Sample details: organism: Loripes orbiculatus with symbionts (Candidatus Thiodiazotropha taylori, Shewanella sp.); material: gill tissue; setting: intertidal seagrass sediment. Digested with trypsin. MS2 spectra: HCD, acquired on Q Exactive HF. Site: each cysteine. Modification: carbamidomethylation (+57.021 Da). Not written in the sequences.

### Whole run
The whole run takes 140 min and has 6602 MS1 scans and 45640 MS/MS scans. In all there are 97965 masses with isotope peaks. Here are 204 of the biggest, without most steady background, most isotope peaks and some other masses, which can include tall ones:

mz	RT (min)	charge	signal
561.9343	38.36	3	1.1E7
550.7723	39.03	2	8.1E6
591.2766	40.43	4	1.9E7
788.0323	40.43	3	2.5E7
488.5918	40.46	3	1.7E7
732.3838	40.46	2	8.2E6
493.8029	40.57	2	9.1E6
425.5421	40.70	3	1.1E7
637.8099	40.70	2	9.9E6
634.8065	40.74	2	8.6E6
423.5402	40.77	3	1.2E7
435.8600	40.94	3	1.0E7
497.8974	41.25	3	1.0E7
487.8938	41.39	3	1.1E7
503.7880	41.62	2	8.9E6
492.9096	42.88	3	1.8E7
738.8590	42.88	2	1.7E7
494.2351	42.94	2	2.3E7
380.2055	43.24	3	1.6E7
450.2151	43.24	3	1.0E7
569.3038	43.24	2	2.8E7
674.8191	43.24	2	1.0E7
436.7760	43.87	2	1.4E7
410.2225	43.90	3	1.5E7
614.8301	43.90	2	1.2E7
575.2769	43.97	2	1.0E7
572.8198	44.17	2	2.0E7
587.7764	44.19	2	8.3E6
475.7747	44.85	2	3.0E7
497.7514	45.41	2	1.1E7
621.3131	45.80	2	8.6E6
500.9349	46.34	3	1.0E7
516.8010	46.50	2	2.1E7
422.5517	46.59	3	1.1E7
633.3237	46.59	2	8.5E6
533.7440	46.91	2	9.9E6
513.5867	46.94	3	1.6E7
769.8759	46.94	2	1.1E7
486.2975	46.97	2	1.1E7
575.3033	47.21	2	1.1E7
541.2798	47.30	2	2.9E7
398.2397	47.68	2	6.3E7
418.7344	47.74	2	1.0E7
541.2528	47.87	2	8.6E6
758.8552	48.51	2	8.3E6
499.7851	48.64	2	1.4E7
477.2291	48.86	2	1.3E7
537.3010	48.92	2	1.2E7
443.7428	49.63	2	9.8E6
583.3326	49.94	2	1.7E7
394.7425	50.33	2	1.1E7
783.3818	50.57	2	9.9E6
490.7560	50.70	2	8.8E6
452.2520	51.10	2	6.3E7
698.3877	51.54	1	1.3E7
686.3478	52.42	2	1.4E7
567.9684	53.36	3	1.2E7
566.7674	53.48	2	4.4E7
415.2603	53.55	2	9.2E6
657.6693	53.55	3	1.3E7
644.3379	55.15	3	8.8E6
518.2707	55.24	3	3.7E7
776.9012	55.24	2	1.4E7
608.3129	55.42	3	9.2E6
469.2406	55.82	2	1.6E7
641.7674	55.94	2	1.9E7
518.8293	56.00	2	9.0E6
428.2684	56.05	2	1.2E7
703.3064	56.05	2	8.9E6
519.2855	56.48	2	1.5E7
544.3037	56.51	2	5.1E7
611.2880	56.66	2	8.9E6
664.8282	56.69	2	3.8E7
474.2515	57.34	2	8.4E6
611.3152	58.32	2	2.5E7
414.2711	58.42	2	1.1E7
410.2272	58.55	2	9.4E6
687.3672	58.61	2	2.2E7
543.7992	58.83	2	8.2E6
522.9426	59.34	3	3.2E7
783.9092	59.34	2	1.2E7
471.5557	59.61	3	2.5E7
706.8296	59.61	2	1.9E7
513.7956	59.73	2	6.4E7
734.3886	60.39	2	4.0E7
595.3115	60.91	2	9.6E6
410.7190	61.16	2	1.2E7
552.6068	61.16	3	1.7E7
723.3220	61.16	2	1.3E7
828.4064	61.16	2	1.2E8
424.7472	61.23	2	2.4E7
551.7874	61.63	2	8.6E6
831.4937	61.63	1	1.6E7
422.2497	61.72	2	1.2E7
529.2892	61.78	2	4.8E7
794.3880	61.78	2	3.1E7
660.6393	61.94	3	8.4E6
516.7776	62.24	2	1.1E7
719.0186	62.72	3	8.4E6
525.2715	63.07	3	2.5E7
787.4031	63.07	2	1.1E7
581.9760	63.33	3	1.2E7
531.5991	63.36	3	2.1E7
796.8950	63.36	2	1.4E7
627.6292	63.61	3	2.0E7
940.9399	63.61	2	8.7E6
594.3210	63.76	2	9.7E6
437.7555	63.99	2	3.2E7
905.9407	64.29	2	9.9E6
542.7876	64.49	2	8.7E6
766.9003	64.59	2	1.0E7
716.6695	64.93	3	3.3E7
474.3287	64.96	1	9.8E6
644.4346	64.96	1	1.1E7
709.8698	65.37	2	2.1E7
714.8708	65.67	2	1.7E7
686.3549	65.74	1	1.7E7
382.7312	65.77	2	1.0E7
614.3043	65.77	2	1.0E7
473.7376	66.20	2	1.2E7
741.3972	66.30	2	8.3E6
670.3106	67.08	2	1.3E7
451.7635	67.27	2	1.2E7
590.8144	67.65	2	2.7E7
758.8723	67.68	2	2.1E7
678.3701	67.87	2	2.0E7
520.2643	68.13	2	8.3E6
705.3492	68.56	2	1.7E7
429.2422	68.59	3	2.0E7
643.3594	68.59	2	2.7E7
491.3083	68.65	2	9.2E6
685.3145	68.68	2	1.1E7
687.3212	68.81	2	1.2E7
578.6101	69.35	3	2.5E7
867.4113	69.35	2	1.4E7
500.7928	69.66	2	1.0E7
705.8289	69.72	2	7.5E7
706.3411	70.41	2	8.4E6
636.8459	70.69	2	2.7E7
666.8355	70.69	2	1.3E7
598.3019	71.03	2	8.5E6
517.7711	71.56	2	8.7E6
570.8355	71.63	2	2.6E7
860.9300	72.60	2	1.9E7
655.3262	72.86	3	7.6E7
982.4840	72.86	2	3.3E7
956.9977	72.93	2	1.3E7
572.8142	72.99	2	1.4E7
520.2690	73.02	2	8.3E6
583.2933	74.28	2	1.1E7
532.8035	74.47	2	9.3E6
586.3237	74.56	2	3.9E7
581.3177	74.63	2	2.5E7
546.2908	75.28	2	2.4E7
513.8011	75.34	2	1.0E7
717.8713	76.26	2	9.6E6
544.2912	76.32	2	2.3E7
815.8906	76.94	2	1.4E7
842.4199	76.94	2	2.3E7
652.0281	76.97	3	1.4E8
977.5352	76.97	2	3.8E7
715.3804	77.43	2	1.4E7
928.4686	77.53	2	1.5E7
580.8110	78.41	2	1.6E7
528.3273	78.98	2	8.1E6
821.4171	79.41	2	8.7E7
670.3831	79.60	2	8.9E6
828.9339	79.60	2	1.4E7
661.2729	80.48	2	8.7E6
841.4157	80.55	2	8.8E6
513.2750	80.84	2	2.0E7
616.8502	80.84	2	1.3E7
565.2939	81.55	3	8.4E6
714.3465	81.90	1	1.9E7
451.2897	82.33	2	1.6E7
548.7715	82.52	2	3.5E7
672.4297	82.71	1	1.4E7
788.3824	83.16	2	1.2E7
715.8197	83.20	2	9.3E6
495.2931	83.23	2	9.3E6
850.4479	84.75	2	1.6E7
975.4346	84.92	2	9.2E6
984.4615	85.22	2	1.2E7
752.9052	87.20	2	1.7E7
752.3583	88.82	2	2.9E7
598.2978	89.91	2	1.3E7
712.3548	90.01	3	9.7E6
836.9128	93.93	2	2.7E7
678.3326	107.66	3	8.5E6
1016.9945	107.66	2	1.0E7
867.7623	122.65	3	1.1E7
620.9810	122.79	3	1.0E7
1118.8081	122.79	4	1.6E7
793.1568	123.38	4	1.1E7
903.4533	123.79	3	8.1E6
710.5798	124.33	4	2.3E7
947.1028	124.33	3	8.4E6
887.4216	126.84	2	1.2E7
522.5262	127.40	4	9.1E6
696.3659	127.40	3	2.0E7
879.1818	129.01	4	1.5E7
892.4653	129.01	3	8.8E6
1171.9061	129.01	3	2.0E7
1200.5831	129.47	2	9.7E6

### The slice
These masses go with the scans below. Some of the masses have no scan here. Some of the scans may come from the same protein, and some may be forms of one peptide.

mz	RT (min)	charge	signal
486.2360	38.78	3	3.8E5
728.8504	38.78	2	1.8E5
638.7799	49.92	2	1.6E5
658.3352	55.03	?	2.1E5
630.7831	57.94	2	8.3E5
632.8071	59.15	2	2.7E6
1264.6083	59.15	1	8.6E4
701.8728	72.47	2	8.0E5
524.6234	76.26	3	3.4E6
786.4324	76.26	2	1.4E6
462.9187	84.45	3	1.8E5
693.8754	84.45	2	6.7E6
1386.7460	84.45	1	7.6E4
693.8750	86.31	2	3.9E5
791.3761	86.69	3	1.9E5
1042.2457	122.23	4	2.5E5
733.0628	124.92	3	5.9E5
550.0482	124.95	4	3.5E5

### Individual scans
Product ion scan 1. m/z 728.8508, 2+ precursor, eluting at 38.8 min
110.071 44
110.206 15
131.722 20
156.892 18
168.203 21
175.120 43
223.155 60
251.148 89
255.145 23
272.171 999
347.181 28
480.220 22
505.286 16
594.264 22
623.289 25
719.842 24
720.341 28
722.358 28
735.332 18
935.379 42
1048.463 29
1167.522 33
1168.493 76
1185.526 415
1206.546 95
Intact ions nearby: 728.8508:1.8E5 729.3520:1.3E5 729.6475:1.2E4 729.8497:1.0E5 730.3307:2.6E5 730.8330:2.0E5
Peak assignments: y1+ +R (175.120) | y2+ +P (272.171) | y6+ (735.332) | y10+ (1206.546) | b2+ +HL (251.148) | b4+ +ND (480.220) | b5+ +N (594.264) | b6+ +K (722.358) | b10+ (1185.526) | y2-NH3+ (255.145) | b3-H2O+ (347.181) | b10-H2O+ (1167.522) | b10-NH3+ (1168.493) | a2+ (223.155) | prec-H2O++ (719.842) | prec-NH3++ (720.341) | imm H (110.071)
Candidate: HLNDNKSNFDPR (0.99)
Protein: Fructose-1,6-bisphosphate aldolase (fba, A0A9E4U1K2, Candidatus Thiodiazotropha)

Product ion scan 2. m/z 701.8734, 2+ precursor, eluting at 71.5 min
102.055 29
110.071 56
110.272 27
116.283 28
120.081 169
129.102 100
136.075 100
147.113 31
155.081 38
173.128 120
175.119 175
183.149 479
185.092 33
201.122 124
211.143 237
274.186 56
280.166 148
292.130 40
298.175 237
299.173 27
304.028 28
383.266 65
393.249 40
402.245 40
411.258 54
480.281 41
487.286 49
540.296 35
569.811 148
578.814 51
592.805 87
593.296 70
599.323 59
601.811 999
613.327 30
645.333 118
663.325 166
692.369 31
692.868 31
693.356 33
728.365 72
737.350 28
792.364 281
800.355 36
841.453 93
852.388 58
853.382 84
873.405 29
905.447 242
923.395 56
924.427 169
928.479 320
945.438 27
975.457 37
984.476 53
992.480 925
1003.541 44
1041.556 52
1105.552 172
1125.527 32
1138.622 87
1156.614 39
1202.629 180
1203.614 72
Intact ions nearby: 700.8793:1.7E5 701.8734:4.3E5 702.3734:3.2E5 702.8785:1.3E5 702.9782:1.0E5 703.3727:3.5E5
Peak assignments: y1+ +R (175.119) | y2+ +V (274.186) | y3+ +Q (402.245) | y5+ +NM[Oxidation] (663.325) | y6+ +E (792.364) | y7+ +L (905.447) | y8+ +S (992.480) | y10++ +PI (601.811) | y11++ +S (645.333) | b2+ +IS (201.122) | b3+ +P (298.175) | b4+ +I (411.258) | y5-CH4SO+ (599.323) | y6-CH4SO+ (728.365) | y7-CH4SO+ (841.453) | y8-CH4SO+ (928.479) | y8-NH3+ (975.457) | y10-CH4SO+ (1138.622) | y10-CH4SO++ (569.811) | y10-H2O++ (592.805) | y10-NH3++ (593.296) | y11-CH4SO++ (613.327) | b3-H2O+ (280.166) | b4-H2O+ (393.249) | b5-H2O+ (480.281) | b9-NH3+ (984.476) | a2+ (173.128) | a4+ (383.266) | prec-H2O++ (692.868) | prec-NH3++ (693.356) | int PI-CO (183.149) | int SP (185.092) | int PI (211.143) | imm E (102.055)
Candidate: ISPISLENM[Oxidation]QVR (0.99)
Protein: Fructose-1,6-bisphosphate aldolase (fba, A0A9E4U1K2, Candidatus Thiodiazotropha)

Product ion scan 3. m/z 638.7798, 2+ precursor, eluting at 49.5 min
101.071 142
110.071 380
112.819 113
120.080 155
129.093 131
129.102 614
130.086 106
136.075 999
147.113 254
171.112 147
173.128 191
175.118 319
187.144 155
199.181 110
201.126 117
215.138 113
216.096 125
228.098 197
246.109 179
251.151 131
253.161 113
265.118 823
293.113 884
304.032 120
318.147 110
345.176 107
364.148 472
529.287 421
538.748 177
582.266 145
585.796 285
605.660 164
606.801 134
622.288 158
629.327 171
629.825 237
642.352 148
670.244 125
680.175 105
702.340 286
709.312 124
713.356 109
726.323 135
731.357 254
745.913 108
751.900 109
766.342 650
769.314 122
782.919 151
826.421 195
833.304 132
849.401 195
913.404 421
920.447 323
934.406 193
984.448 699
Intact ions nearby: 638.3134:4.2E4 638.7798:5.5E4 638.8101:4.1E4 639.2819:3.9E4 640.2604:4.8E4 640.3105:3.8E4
Peak assignments: y1+ +K (147.113) | y6+ (622.288) | y7+ +S (709.312) | y8+ +G (766.342) | y9+ +F (913.404) | y10+ +A (984.448) | b2+ +YE (293.113) | b3+ +A (364.148) | b7+ (726.323) | y1-H2O+ (129.102) | y1-NH3+ (130.086) | y8-CH4SO+ (702.340) | y10-CH4SO+ (920.447) | a2+ (265.118) | int GSA (216.096) | imm F (120.080) | imm Y (136.075)
Candidate: YEAFGSAGM[Oxidation]AEK (0.99)
Protein: Fructose-1,6-bisphosphate aldolase (fba, A0A9E4U1K2, Candidatus Thiodiazotropha)

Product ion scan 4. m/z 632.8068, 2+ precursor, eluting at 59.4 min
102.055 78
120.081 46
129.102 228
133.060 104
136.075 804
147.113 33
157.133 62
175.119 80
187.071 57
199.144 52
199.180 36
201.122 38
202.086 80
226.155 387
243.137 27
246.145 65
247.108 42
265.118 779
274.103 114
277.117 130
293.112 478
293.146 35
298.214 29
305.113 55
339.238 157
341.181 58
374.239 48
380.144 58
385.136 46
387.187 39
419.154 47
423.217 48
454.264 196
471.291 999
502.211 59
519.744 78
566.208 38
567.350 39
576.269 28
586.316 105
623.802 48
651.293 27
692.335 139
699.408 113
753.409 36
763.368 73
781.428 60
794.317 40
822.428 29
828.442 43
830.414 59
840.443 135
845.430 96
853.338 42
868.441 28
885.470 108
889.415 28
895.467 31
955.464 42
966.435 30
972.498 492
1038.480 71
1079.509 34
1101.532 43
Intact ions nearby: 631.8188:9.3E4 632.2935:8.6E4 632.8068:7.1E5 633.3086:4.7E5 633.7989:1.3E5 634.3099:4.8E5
Peak assignments: y1+ +N (133.060) | y2+ +I (246.145) | y3+ +K (374.239) | y4+ +P (471.291) | y5+ +D (586.316) | y6+ +L (699.408) | y7+ +E (828.442) | y8+ +G (885.470) | y9+ +S (972.498) | y10+ +E (1101.532) | b2+ +YE (293.112) | b3+ +S (380.144) | b5+ +GE (566.208) | b7+ +LD (794.317) | y4-NH3+ (454.264) | y8-NH3+ (868.441) | y9-NH3+ (955.464) | b4-H2O+ (419.154) | a2+ (265.118) | prec-H2O++ (623.802) | int GE (187.071) | int PK (226.155) | int ESG (274.103) | int PKI (339.238) | int DPK (341.181) | int SGEL (387.187) | imm E (102.055) | imm Y (136.075)
Candidate: YESGELDPKIN (0.99)
Protein: Fructose-1,6-bisphosphate aldolase (fba, A0A9E4U1K2, Candidatus Thiodiazotropha)

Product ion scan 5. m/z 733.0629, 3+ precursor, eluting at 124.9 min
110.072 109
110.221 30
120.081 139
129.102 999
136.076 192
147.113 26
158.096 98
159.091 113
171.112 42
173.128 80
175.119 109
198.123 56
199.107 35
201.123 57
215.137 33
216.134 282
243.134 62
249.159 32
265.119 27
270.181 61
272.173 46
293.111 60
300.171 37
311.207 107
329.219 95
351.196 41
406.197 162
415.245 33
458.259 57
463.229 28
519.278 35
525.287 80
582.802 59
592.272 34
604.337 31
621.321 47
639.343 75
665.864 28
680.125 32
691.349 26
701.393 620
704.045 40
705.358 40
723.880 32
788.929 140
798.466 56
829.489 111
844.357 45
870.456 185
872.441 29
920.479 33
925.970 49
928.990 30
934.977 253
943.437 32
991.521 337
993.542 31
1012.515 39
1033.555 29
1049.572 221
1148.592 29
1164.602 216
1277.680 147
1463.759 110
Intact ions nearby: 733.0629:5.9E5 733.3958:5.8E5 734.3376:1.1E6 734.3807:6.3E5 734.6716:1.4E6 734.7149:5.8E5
Peak assignments: y1+ +R (175.119) | y5+ (604.337) | y6+ +P (701.393) | y6++ (351.196) | y7+ +K (829.489) | y7++ (415.245) | y9+ +GY (1049.572) | y9++ (525.287) | y10+ +D (1164.602) | y10++ (582.802) | y11+ +L (1277.680) | y11++ (639.343) | y12+ +W (1463.759) | y13++ +I (788.929) | y14++ +Y (870.456) | y15++ +E (934.977) | y16++ +L (991.521) | y17+++ +K (704.045) | b2+ +SK (216.134) | b3+ +L (329.219) | b4+ +E (458.259) | b5+ +Y (621.321) | b7+ +IW (920.479) | b8+ +L (1033.555) | b9+ +D (1148.592) | y12-NH3++ (723.880) | y15-H2O++ (925.970) | b2-H2O+ (198.123) | b2-NH3+ (199.107) | b3-H2O+ (311.207) | int SL-CO (173.128) | int SL (201.123) | int LE-CO (215.137) | int LE (243.134) | int EY-CO (265.119) | int IW-CO (272.173) | int EY (293.111) | int IW (300.171) | int LEY (406.197) | int YIW (463.229) | int LEYI (519.278) | int EYIW (592.272) | imm Y (136.076) | imm W (159.091)
Candidate: SKLEYIWLDGYKPTQSLR (0.99)
Protein: Glutamine synthetase (JAZ07_19080, A0A9E4P3A1, Candidatus Thiodiazotropha)

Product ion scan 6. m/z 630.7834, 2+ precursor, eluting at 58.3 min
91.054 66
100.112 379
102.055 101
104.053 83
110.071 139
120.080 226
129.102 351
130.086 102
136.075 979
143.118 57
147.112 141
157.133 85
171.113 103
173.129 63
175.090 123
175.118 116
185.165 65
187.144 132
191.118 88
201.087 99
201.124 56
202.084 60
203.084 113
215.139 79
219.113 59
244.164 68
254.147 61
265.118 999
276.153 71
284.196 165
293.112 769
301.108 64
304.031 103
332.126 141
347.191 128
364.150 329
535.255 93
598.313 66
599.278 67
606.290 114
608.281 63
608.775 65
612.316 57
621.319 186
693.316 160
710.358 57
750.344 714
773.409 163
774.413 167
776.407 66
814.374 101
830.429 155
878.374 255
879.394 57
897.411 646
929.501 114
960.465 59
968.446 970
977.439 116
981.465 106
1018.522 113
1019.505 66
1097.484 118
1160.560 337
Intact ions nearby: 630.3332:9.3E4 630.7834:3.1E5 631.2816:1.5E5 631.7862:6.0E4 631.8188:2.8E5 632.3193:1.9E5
Compared with scan 3, this peptide measures about 15.99 Da lighter. Recurring here: scan 3's b2+, b3+ and y1+. Shifted by that mass: scan 3's y6+ to 606.290, y7+ to 693.316, y8+ to 750.344, y9+ to 897.411, y10+ to 968.446.
Peak assignments: y1+ +K (147.112) | y2+ +E (276.153) | y3+ +A (347.191) | y5+ +GM (535.255) | y6+ +A (606.290) | y7+ +S (693.316) | y8+ +G (750.344) | y9+ +F (897.411) | y10+ +A (968.446) | y11+ +E (1097.484) | b2+ +YE (293.112) | b3+ +A (364.150) | y1-H2O+ (129.102) | y1-NH3+ (130.086) | y9-H2O+ (879.394) | a2+ (265.118) | int MA-CO (175.090) | int AF-CO (191.118) | int EA (201.087) | int MA (203.084) | int AF (219.113) | int MAE (332.126) | imm E (102.055) | imm M (104.053) | imm F (120.080) | imm Y (136.075)
Candidate: YEAFGSAGMAEK (0.99)
Protein: Fructose-1,6-bisphosphate aldolase (fba, A0A9E4U1K2, Candidatus Thiodiazotropha)

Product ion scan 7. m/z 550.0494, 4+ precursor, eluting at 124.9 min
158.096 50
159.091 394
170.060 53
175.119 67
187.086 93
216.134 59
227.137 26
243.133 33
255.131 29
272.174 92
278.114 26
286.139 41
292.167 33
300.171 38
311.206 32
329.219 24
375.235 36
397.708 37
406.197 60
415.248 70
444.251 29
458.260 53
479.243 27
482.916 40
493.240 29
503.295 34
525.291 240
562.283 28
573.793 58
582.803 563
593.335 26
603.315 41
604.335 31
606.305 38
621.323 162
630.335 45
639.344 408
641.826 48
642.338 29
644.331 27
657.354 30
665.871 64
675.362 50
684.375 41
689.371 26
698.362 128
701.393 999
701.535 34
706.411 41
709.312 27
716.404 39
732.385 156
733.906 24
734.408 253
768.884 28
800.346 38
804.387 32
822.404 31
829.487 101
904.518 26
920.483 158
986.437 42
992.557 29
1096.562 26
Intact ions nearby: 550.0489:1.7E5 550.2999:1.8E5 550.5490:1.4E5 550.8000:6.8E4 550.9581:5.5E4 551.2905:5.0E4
The same neutral mass as scan 5, at another charge and at about the same time. Recurring here: scan 5's y1+, y5+, y6+, y7+, y7++, y9++, y10++ and y11++.
Peak assignments: y1+ +R (175.119) | y3+ +SL (375.235) | y4+ +Q (503.295) | y5+ +T (604.335) | y6+ +P (701.393) | y7+ +K (829.487) | y7++ (415.248) | y8+ +Y (992.557) | y9++ +G (525.291) | y10++ +D (582.803) | y11++ +L (639.344) | y12++ +W (732.385) | b2+ +SK (216.134) | b3+ +L (329.219) | b4+ +E (458.260) | b5+ +Y (621.323) | b6+ +I (734.408) | b7+ +W (920.483) | b10++ +LDG (603.315) | y10-H2O++ (573.793) | y11-H2O++ (630.335) | b3-H2O+ (311.206) | b6-H2O+ (716.404) | a6+ (706.411) | int LE (243.133) | int IW-CO (272.174) | int LDG (286.139) | int YK (292.167) | int IW (300.171) | int LEY (406.197) | imm W (159.091)
Candidate: SKLEYIWLDGYKPTQSLR (0.99)
Protein: Glutamine synthetase (JAZ07_19080, A0A9E4P3A1, Candidatus Thiodiazotropha)

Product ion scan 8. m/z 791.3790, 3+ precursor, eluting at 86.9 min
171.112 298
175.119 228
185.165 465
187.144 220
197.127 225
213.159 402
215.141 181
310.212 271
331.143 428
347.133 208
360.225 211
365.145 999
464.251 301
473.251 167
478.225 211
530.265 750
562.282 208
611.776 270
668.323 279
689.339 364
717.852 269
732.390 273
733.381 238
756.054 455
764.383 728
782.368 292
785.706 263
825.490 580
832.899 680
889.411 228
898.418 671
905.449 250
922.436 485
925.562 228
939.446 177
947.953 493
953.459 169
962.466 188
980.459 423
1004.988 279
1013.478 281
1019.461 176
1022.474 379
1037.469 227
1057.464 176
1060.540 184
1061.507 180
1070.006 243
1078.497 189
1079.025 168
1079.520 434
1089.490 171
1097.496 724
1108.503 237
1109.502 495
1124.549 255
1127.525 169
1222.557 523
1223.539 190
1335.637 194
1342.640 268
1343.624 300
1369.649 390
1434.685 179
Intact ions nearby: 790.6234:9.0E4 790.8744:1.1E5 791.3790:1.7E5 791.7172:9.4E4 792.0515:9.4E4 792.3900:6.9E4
Peak assignments: y1+ +R (175.119) | y5+ (530.265) | y7+ +PH (764.383) | y9+ +GT (922.436) | y10+ +D (1037.469) | y11+ +A (1108.503) | y12+ +N (1222.557) | y12++ (611.776) | y13++ +L (668.323) | y14+ +V (1434.685) | y14++ (717.852) | y15++ +E (782.368) | y16++ +T (832.899) | y17++ +M (898.418) | y18++ +V (947.953) | b3+ +NSY (365.145) | b4+ +L (478.225) | b12+ (1335.637) | y10-H2O+ (1019.461) | y17-H2O++ (889.411) | y18-NH3++ (939.446) | b3-H2O+ (347.133) | b19-H2O++ (1004.988) | prec-NH3+++ (785.706) | int LV-CO (185.165) | int LV (213.159)
Candidate: NSYLVMTEVLNADGTPHPSNGR (0.99)
Protein: Glutamine synthetase (JAZ07_19080, A0A9E4P3A1, Candidatus Thiodiazotropha)

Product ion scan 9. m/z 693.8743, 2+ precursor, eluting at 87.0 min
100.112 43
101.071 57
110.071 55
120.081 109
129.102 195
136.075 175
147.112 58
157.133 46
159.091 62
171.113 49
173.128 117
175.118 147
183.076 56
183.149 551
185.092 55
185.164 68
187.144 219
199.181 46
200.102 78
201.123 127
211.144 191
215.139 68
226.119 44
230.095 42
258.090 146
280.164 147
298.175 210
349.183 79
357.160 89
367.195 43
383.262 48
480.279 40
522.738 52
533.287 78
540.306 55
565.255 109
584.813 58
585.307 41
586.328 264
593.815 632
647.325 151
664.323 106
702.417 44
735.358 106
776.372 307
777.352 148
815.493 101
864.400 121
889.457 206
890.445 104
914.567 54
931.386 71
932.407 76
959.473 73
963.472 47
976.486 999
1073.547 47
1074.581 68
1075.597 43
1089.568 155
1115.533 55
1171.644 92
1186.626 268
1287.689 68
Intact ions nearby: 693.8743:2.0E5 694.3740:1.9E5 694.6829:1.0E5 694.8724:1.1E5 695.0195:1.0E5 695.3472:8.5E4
Compared with scan 2, the neutral mass is about 16.00 Da lighter. Recurring here: scan 2's b2+, b3+ and y1+. Shifted by that mass, divided by the ion's charge: that scan's y5+ to 647.325, y6+ to 776.372, y7+ to 889.457, y8+ to 976.486, y10++ to 593.815.
Peak assignments: y1+ +R (175.118) | y4+ +MQV (533.287) | y5+ +N (647.325) | y6+ +E (776.372) | y7+ +L (889.457) | y8+ +S (976.486) | y9+ +I (1089.568) | y10+ +P (1186.626) | y10++ (593.815) | b2+ +IS (201.123) | b3+ +P (298.175) | y10-H2O++ (584.813) | y10-NH3++ (585.307) | b3-H2O+ (280.164) | b5-H2O+ (480.279) | a2+ (173.128) | int PI-CO (183.149) | int SP (185.092) | int PI (211.144) | imm Q (101.071)
Candidate: ISPISLENMQVR (0.99)
Protein: Fructose-1,6-bisphosphate aldolase (fba, A0A9E4U1K2, Candidatus Thiodiazotropha)

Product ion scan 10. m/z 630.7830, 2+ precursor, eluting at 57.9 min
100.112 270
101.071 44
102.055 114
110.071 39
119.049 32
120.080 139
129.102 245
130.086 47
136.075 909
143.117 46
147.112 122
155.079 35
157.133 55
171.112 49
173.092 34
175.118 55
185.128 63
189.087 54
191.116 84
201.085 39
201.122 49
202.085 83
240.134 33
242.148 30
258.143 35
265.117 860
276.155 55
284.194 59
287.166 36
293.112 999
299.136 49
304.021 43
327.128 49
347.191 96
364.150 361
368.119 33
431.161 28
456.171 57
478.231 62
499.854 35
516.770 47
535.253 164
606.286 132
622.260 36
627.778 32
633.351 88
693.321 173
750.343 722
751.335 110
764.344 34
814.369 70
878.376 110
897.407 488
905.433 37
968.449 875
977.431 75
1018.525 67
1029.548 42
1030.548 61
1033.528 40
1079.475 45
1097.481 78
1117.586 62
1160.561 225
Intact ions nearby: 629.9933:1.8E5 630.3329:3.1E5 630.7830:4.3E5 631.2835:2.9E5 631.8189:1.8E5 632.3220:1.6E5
The same precursor as scan 6 and at about the same time. The peaks in common include scan 6's y3+, y5+, y6+, y7+, y8+, y9+, y10+ and y11+.
Peak assignments: y1+ +K (147.112) | y2+ +E (276.155) | y3+ +A (347.191) | y4+ +M (478.231) | y5+ +G (535.253) | y6+ +A (606.286) | y7+ +S (693.321) | y8+ +G (750.343) | y9+ +F (897.407) | y10+ +A (968.449) | y11+ +E (1097.481) | b2+ +YE (293.112) | b3+ +A (364.150) | y1-H2O+ (129.102) | y1-NH3+ (130.086) | y2-H2O+ (258.143) | y11-H2O+ (1079.475) | a2+ (265.117) | prec-NH3++ (622.260) | int EA-CO (173.092) | int EA (201.085) | imm E (102.055) | imm F (120.080) | imm Y (136.075)
Candidate: YEAFGSAGMAEK (0.99)
Protein: Fructose-1,6-bisphosphate aldolase (fba, A0A9E4U1K2, Candidatus Thiodiazotropha)

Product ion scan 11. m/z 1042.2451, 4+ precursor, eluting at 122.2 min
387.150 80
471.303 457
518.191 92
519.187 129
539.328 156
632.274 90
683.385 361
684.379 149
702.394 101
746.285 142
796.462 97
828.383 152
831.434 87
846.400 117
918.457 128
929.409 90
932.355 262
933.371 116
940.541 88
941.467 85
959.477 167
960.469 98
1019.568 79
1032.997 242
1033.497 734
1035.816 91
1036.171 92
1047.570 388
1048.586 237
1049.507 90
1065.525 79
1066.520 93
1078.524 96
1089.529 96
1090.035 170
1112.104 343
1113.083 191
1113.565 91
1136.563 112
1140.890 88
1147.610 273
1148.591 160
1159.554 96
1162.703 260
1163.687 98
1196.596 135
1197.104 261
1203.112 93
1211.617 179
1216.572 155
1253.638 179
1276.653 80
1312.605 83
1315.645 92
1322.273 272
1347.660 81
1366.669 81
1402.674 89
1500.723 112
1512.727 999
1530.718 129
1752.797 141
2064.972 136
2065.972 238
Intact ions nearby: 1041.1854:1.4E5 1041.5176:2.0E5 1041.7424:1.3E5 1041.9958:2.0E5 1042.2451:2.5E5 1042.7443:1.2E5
Peak assignments: y4+ (471.303) | y6+ +PD (683.385) | y7+ +I (796.462) | y11+ (1162.703) | y20++ (1047.570) | y21++ +E (1112.104) | y22++ +A (1147.610) | b4+ (518.191) | b6+ +PM (746.285) | b7+ +W (932.355) | y23-NH3++ (1203.112)
Candidate: LEDCPMWSFDGSSTEQAEGSASDCLLKPVAVIPDPARK with an M+2 precursor (0.85); LEDCPMWSFDGSSTEQ[Deamidated]AEGSASDCLLKPVAVIPDPARK with an M+1 precursor (0.05)
The extra dalton could be deamidation or an isotope peak.
Protein: Glutamine synthetase (JAZ07_19080, A0A9E4P3A1, Candidatus Thiodiazotropha)

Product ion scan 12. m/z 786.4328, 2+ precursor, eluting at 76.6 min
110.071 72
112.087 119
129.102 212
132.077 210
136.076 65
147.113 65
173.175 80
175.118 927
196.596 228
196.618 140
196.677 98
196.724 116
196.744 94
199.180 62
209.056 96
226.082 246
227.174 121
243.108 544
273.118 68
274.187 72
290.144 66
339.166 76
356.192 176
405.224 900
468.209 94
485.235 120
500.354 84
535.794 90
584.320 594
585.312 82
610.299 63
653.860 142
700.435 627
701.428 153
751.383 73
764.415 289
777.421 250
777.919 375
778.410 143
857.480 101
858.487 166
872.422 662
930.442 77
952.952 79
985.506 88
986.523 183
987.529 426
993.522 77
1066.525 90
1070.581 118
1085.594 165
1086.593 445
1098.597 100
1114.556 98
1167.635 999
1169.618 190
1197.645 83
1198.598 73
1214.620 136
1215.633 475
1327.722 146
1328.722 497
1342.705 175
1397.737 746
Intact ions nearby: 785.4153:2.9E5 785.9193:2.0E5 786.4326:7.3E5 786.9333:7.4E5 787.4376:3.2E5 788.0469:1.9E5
Peak assignments: y1+ +R (175.118) | y2+ +D (290.144) | y6+ (700.435) | y10+ (1070.581) | y10++ (535.794) | y11+ +P (1167.635) | y11++ (584.320) | b3+ +FTR (405.224) | b8+ (872.422) | b9+ +I (985.506) | b10+ +L (1098.597) | b11+ +A (1169.618) | b11++ (585.312) | b13+ +ID (1397.737) | y2-NH3+ (273.118) | y12-NH3++ (653.860) | prec-H2O++ (777.421) | prec-NH3++ (777.919) | int IL-CO (199.180) | int IL (227.174) | int PPTGD (468.209) | imm R-NH3 (112.087)
Candidate: FTRPPTGDILAIDR (0.99)
Protein: Fructose-1,6-bisphosphate aldolase (fba, A0A9E4U1K2, Candidatus Thiodiazotropha)

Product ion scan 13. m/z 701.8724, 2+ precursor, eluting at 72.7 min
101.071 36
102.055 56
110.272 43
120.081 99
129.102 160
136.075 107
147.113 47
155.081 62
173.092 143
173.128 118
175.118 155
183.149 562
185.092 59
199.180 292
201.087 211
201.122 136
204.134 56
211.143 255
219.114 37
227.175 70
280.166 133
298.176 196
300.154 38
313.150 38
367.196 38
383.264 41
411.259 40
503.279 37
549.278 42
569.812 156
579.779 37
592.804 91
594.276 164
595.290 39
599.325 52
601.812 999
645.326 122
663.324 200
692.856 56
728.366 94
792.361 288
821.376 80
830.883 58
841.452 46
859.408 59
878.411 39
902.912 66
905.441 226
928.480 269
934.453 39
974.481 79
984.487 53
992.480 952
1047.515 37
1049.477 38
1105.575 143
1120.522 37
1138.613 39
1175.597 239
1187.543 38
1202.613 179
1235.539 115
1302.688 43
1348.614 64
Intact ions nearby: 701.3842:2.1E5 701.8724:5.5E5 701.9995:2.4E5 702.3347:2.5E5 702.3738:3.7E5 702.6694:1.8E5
The same precursor as scan 2. Shared peaks include that scan's b4+, y1+, y5+, y6+, y7+, y8+, y10++ and y11++.
Peak assignments: y1+ +R (175.118) | y4+ +M[Oxidation]QV (549.278) | y5+ +N (663.324) | y6+ +E (792.361) | y7+ +L (905.441) | y8+ +S (992.480) | y9+ +I (1105.575) | y10+ +P (1202.613) | y10++ (601.812) | y11++ +S (645.326) | b2+ +IS (201.122) | b3+ +P (298.176) | b4+ +I (411.259) | y5-CH4SO+ (599.325) | y6-CH4SO+ (728.366) | y7-CH4SO+ (841.452) | y8-CH4SO+ (928.480) | y10-CH4SO+ (1138.613) | y10-CH4SO++ (569.812) | y10-H2O++ (592.804) | b3-H2O+ (280.166) | a2+ (173.128) | a4+ (383.264) | prec-H2O++ (692.856) | int PI-CO (183.149) | int SP (185.092) | int PI (211.143) | imm Q (101.071) | imm E (102.055)
Candidate: ISPISLENM[Oxidation]QVR (0.99)
Protein: Fructose-1,6-bisphosphate aldolase (fba, A0A9E4U1K2, Candidatus Thiodiazotropha)

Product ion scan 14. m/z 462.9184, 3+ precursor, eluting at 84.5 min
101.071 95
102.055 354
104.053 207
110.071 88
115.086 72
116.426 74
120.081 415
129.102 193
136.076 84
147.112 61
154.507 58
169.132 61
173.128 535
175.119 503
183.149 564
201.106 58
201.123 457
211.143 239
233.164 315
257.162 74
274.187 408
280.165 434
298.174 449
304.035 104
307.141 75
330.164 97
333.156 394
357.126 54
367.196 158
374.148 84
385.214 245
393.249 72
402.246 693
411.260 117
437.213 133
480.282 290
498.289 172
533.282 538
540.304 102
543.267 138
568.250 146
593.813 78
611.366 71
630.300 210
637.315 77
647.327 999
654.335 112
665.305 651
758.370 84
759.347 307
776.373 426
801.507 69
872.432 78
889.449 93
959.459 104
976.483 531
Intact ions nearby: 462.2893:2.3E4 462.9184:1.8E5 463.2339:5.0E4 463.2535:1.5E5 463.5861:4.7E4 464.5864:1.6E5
Same neutral mass as scan 9, at another charge, but 3 min earlier. Recurring here: that scan's b3+, y1+, y4+, y5+, y6+, y7+, y8+ and y10++.
Peak assignments: y1+ +R (175.119) | y2+ +V (274.187) | y3+ +Q (402.246) | y4+ +M (533.282) | y5+ +N (647.327) | y6+ +E (776.373) | y7+ +L (889.449) | y8+ +S (976.483) | y10++ +PI (593.813) | b2+ +IS (201.123) | b3+ +P (298.174) | b4+ +I (411.260) | b5+ +S (498.289) | b6+ +L (611.366) | y2-NH3+ (257.162) | y3-NH3+ (385.214) | y5-NH3+ (630.300) | y6-H2O+ (758.370) | y6-NH3+ (759.347) | y7-NH3+ (872.432) | y8-NH3+ (959.459) | b3-H2O+ (280.165) | b4-H2O+ (393.249) | b5-H2O+ (480.282) | a2+ (173.128) | int PI-CO (183.149) | int PI (211.143) | int SLE (330.164) | int NMQ (374.148) | int PISLE (540.304) | imm Q (101.071) | imm E (102.055) | imm M (104.053)
Candidate: ISPISLENMQVR (0.99)
Protein: Fructose-1,6-bisphosphate aldolase (fba, A0A9E4U1K2, Candidatus Thiodiazotropha)

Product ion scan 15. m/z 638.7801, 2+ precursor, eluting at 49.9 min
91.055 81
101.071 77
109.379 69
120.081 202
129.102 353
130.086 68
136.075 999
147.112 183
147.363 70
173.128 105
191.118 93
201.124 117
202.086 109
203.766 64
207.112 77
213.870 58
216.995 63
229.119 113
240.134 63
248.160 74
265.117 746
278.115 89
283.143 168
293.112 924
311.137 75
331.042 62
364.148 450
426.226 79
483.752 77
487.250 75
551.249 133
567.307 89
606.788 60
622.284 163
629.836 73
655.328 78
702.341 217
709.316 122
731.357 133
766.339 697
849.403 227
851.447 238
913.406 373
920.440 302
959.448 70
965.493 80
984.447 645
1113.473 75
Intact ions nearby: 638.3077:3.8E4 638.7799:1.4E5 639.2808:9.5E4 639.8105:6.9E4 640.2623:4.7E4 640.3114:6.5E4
Same precursor as scan 3 and at about the same time. The peaks in common include scan 3's b2+, b3+, y1+, y6+, y7+, y8+, y9+ and y10+.
Peak assignments: y1+ +K (147.112) | y5+ (551.249) | y6+ +A (622.284) | y7+ +S (709.316) | y8+ +G (766.339) | y9+ +F (913.406) | y10+ +A (984.447) | b2+ +YE (293.112) | b3+ +A (364.148) | y1-H2O+ (129.102) | y1-NH3+ (130.086) | y5-CH4SO+ (487.250) | y8-CH4SO+ (702.341) | y9-CH4SO+ (849.403) | y10-CH4SO+ (920.440) | a2+ (265.117) | imm F (120.081) | imm Y (136.075)
Candidate: YEAFGSAGM[Oxidation]AEK (0.99)
Protein: Fructose-1,6-bisphosphate aldolase (fba, A0A9E4U1K2, Candidatus Thiodiazotropha)

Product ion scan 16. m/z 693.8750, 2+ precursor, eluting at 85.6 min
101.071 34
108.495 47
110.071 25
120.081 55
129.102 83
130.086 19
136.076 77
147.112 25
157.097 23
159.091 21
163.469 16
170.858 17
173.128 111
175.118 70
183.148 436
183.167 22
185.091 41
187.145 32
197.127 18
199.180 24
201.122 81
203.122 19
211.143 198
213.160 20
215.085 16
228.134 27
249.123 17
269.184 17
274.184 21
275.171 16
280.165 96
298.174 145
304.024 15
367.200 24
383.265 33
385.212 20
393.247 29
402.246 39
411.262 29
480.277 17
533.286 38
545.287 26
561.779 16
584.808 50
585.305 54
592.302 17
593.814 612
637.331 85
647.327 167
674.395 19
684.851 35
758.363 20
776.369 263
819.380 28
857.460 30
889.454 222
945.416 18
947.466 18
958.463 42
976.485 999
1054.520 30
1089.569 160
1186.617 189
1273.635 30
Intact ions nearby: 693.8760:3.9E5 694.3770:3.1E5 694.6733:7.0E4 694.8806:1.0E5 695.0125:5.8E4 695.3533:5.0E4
The same precursor as scan 9. Shared peaks include that scan's y4+, y5+, y6+, y7+, y8+, y9+, y10+ and y10++.
Peak assignments: y1+ +R (175.118) | y2+ +V (274.184) | y3+ +Q (402.246) | y4+ +M (533.286) | y5+ +N (647.327) | y6+ +E (776.369) | y7+ +L (889.454) | y8+ +S (976.485) | y9+ +I (1089.569) | y9++ (545.287) | y10+ +P (1186.617) | y10++ (593.814) | y11++ +S (637.331) | b2+ +IS (201.122) | b3+ +P (298.174) | b4+ +I (411.262) | y6-H2O+ (758.363) | y10-H2O++ (584.808) | y10-NH3++ (585.305) | b3-H2O+ (280.165) | b4-H2O+ (393.247) | b5-H2O+ (480.277) | a2+ (173.128) | a4+ (383.265) | int SP-CO (157.097) | int PI-CO (183.148) | int SP (185.091) | int PI (211.143) | int QV (228.134) | imm Q (101.071)
Candidate: ISPISLENMQVR (0.99)
Protein: Fructose-1,6-bisphosphate aldolase (fba, A0A9E4U1K2, Candidatus Thiodiazotropha)

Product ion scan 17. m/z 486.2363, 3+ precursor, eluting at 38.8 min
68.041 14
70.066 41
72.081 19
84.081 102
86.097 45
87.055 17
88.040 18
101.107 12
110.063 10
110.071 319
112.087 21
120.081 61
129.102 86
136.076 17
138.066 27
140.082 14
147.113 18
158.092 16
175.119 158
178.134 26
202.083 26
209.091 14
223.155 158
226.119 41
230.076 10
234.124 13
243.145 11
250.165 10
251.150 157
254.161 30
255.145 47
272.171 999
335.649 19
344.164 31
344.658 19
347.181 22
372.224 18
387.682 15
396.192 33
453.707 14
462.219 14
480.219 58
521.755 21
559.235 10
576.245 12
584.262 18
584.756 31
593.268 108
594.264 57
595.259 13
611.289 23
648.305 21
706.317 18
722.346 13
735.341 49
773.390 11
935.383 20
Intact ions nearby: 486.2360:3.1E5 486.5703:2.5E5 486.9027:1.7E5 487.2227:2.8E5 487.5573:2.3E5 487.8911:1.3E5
The same neutral mass as scan 1, in a different charge state and at about the same time. Recurring here: that scan's b2+, b4+, b5+, y1+, y2+ and y6+.
Peak assignments: y1+ +R (175.119) | y2+ +P (272.171) | y5+ +NFD (648.305) | y6+ +S (735.341) | b2+ +HL (251.150) | b4+ +ND (480.219) | b5+ +N (594.264) | b8++ +KSN (462.219) | b10++ +FD (593.268) | y1-NH3+ (158.092) | y2-H2O+ (254.161) | y2-NH3+ (255.145) | y10-NH3++ (595.259) | b3-H2O+ (347.181) | b5-H2O+ (576.245) | b7-H2O++ (396.192) | b8-NH3++ (453.707) | b10-H2O++ (584.262) | b10-NH3++ (584.756) | a2+ (223.155) | int SN (202.083) | int ND (230.076) | int NK (243.145) | imm P (70.066) | imm K-NH3 (84.081) | imm L/I (86.097) | imm N (87.055) | imm D (88.040) | imm K (101.107) | imm H (110.071) | imm R-NH3 (112.087) | imm F (120.081)
Candidate: HLNDNKSNFDPR (0.99)
Protein: Fructose-1,6-bisphosphate aldolase (fba, A0A9E4U1K2, Candidatus Thiodiazotropha)

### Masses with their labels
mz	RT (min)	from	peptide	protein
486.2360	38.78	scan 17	HLNDNKSNFDPR	fba
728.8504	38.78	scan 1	HLNDNKSNFDPR	fba
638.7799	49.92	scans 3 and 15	YEAFGSAGM[Oxidation]AEK	fba
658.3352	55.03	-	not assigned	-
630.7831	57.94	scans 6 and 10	YEAFGSAGMAEK	fba
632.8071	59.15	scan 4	YESGELDPKIN	fba
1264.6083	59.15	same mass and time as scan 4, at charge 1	YESGELDPKIN	fba
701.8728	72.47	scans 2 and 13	ISPISLENM[Oxidation]QVR	fba
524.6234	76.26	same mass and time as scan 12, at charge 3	FTRPPTGDILAIDR	fba
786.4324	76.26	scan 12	FTRPPTGDILAIDR	fba
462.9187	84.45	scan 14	ISPISLENMQVR	fba
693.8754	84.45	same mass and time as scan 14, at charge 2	ISPISLENMQVR	fba
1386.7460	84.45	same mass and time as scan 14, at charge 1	ISPISLENMQVR	fba
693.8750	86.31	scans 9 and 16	ISPISLENMQVR	fba
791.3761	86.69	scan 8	NSYLVMTEVLNADGTPHPSNGR	Glutamine synthetase (A0A9E4P3A1)
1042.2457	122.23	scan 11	LEDCPMWSFDGSSTEQAEGSASDCLLKPVAVIPDPARK with an M+2 precursor	Glutamine synthetase (A0A9E4P3A1)
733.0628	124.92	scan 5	SKLEYIWLDGYKPTQSLR	Glutamine synthetase (A0A9E4P3A1)
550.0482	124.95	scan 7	SKLEYIWLDGYKPTQSLR	Glutamine synthetase (A0A9E4P3A1)

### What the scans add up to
- Scans 1, 2, 3, 4, 6, 9, 10, 12, 13, 14, 15, 16 and 17: 5 peptides of Fructose-1,6-bisphosphate aldolase (fba, A0A9E4U1K2, Candidatus Thiodiazotropha). These scans cover residues 203-216, 291-302 and 320-354 of its 354 residues.
- Scans 5, 7, 8 and 11: 3 peptides of Glutamine synthetase (JAZ07_19080, A0A9E4P3A1, Candidatus Thiodiazotropha). These scans cover residues 3-20 and 33-92 of its 336 residues.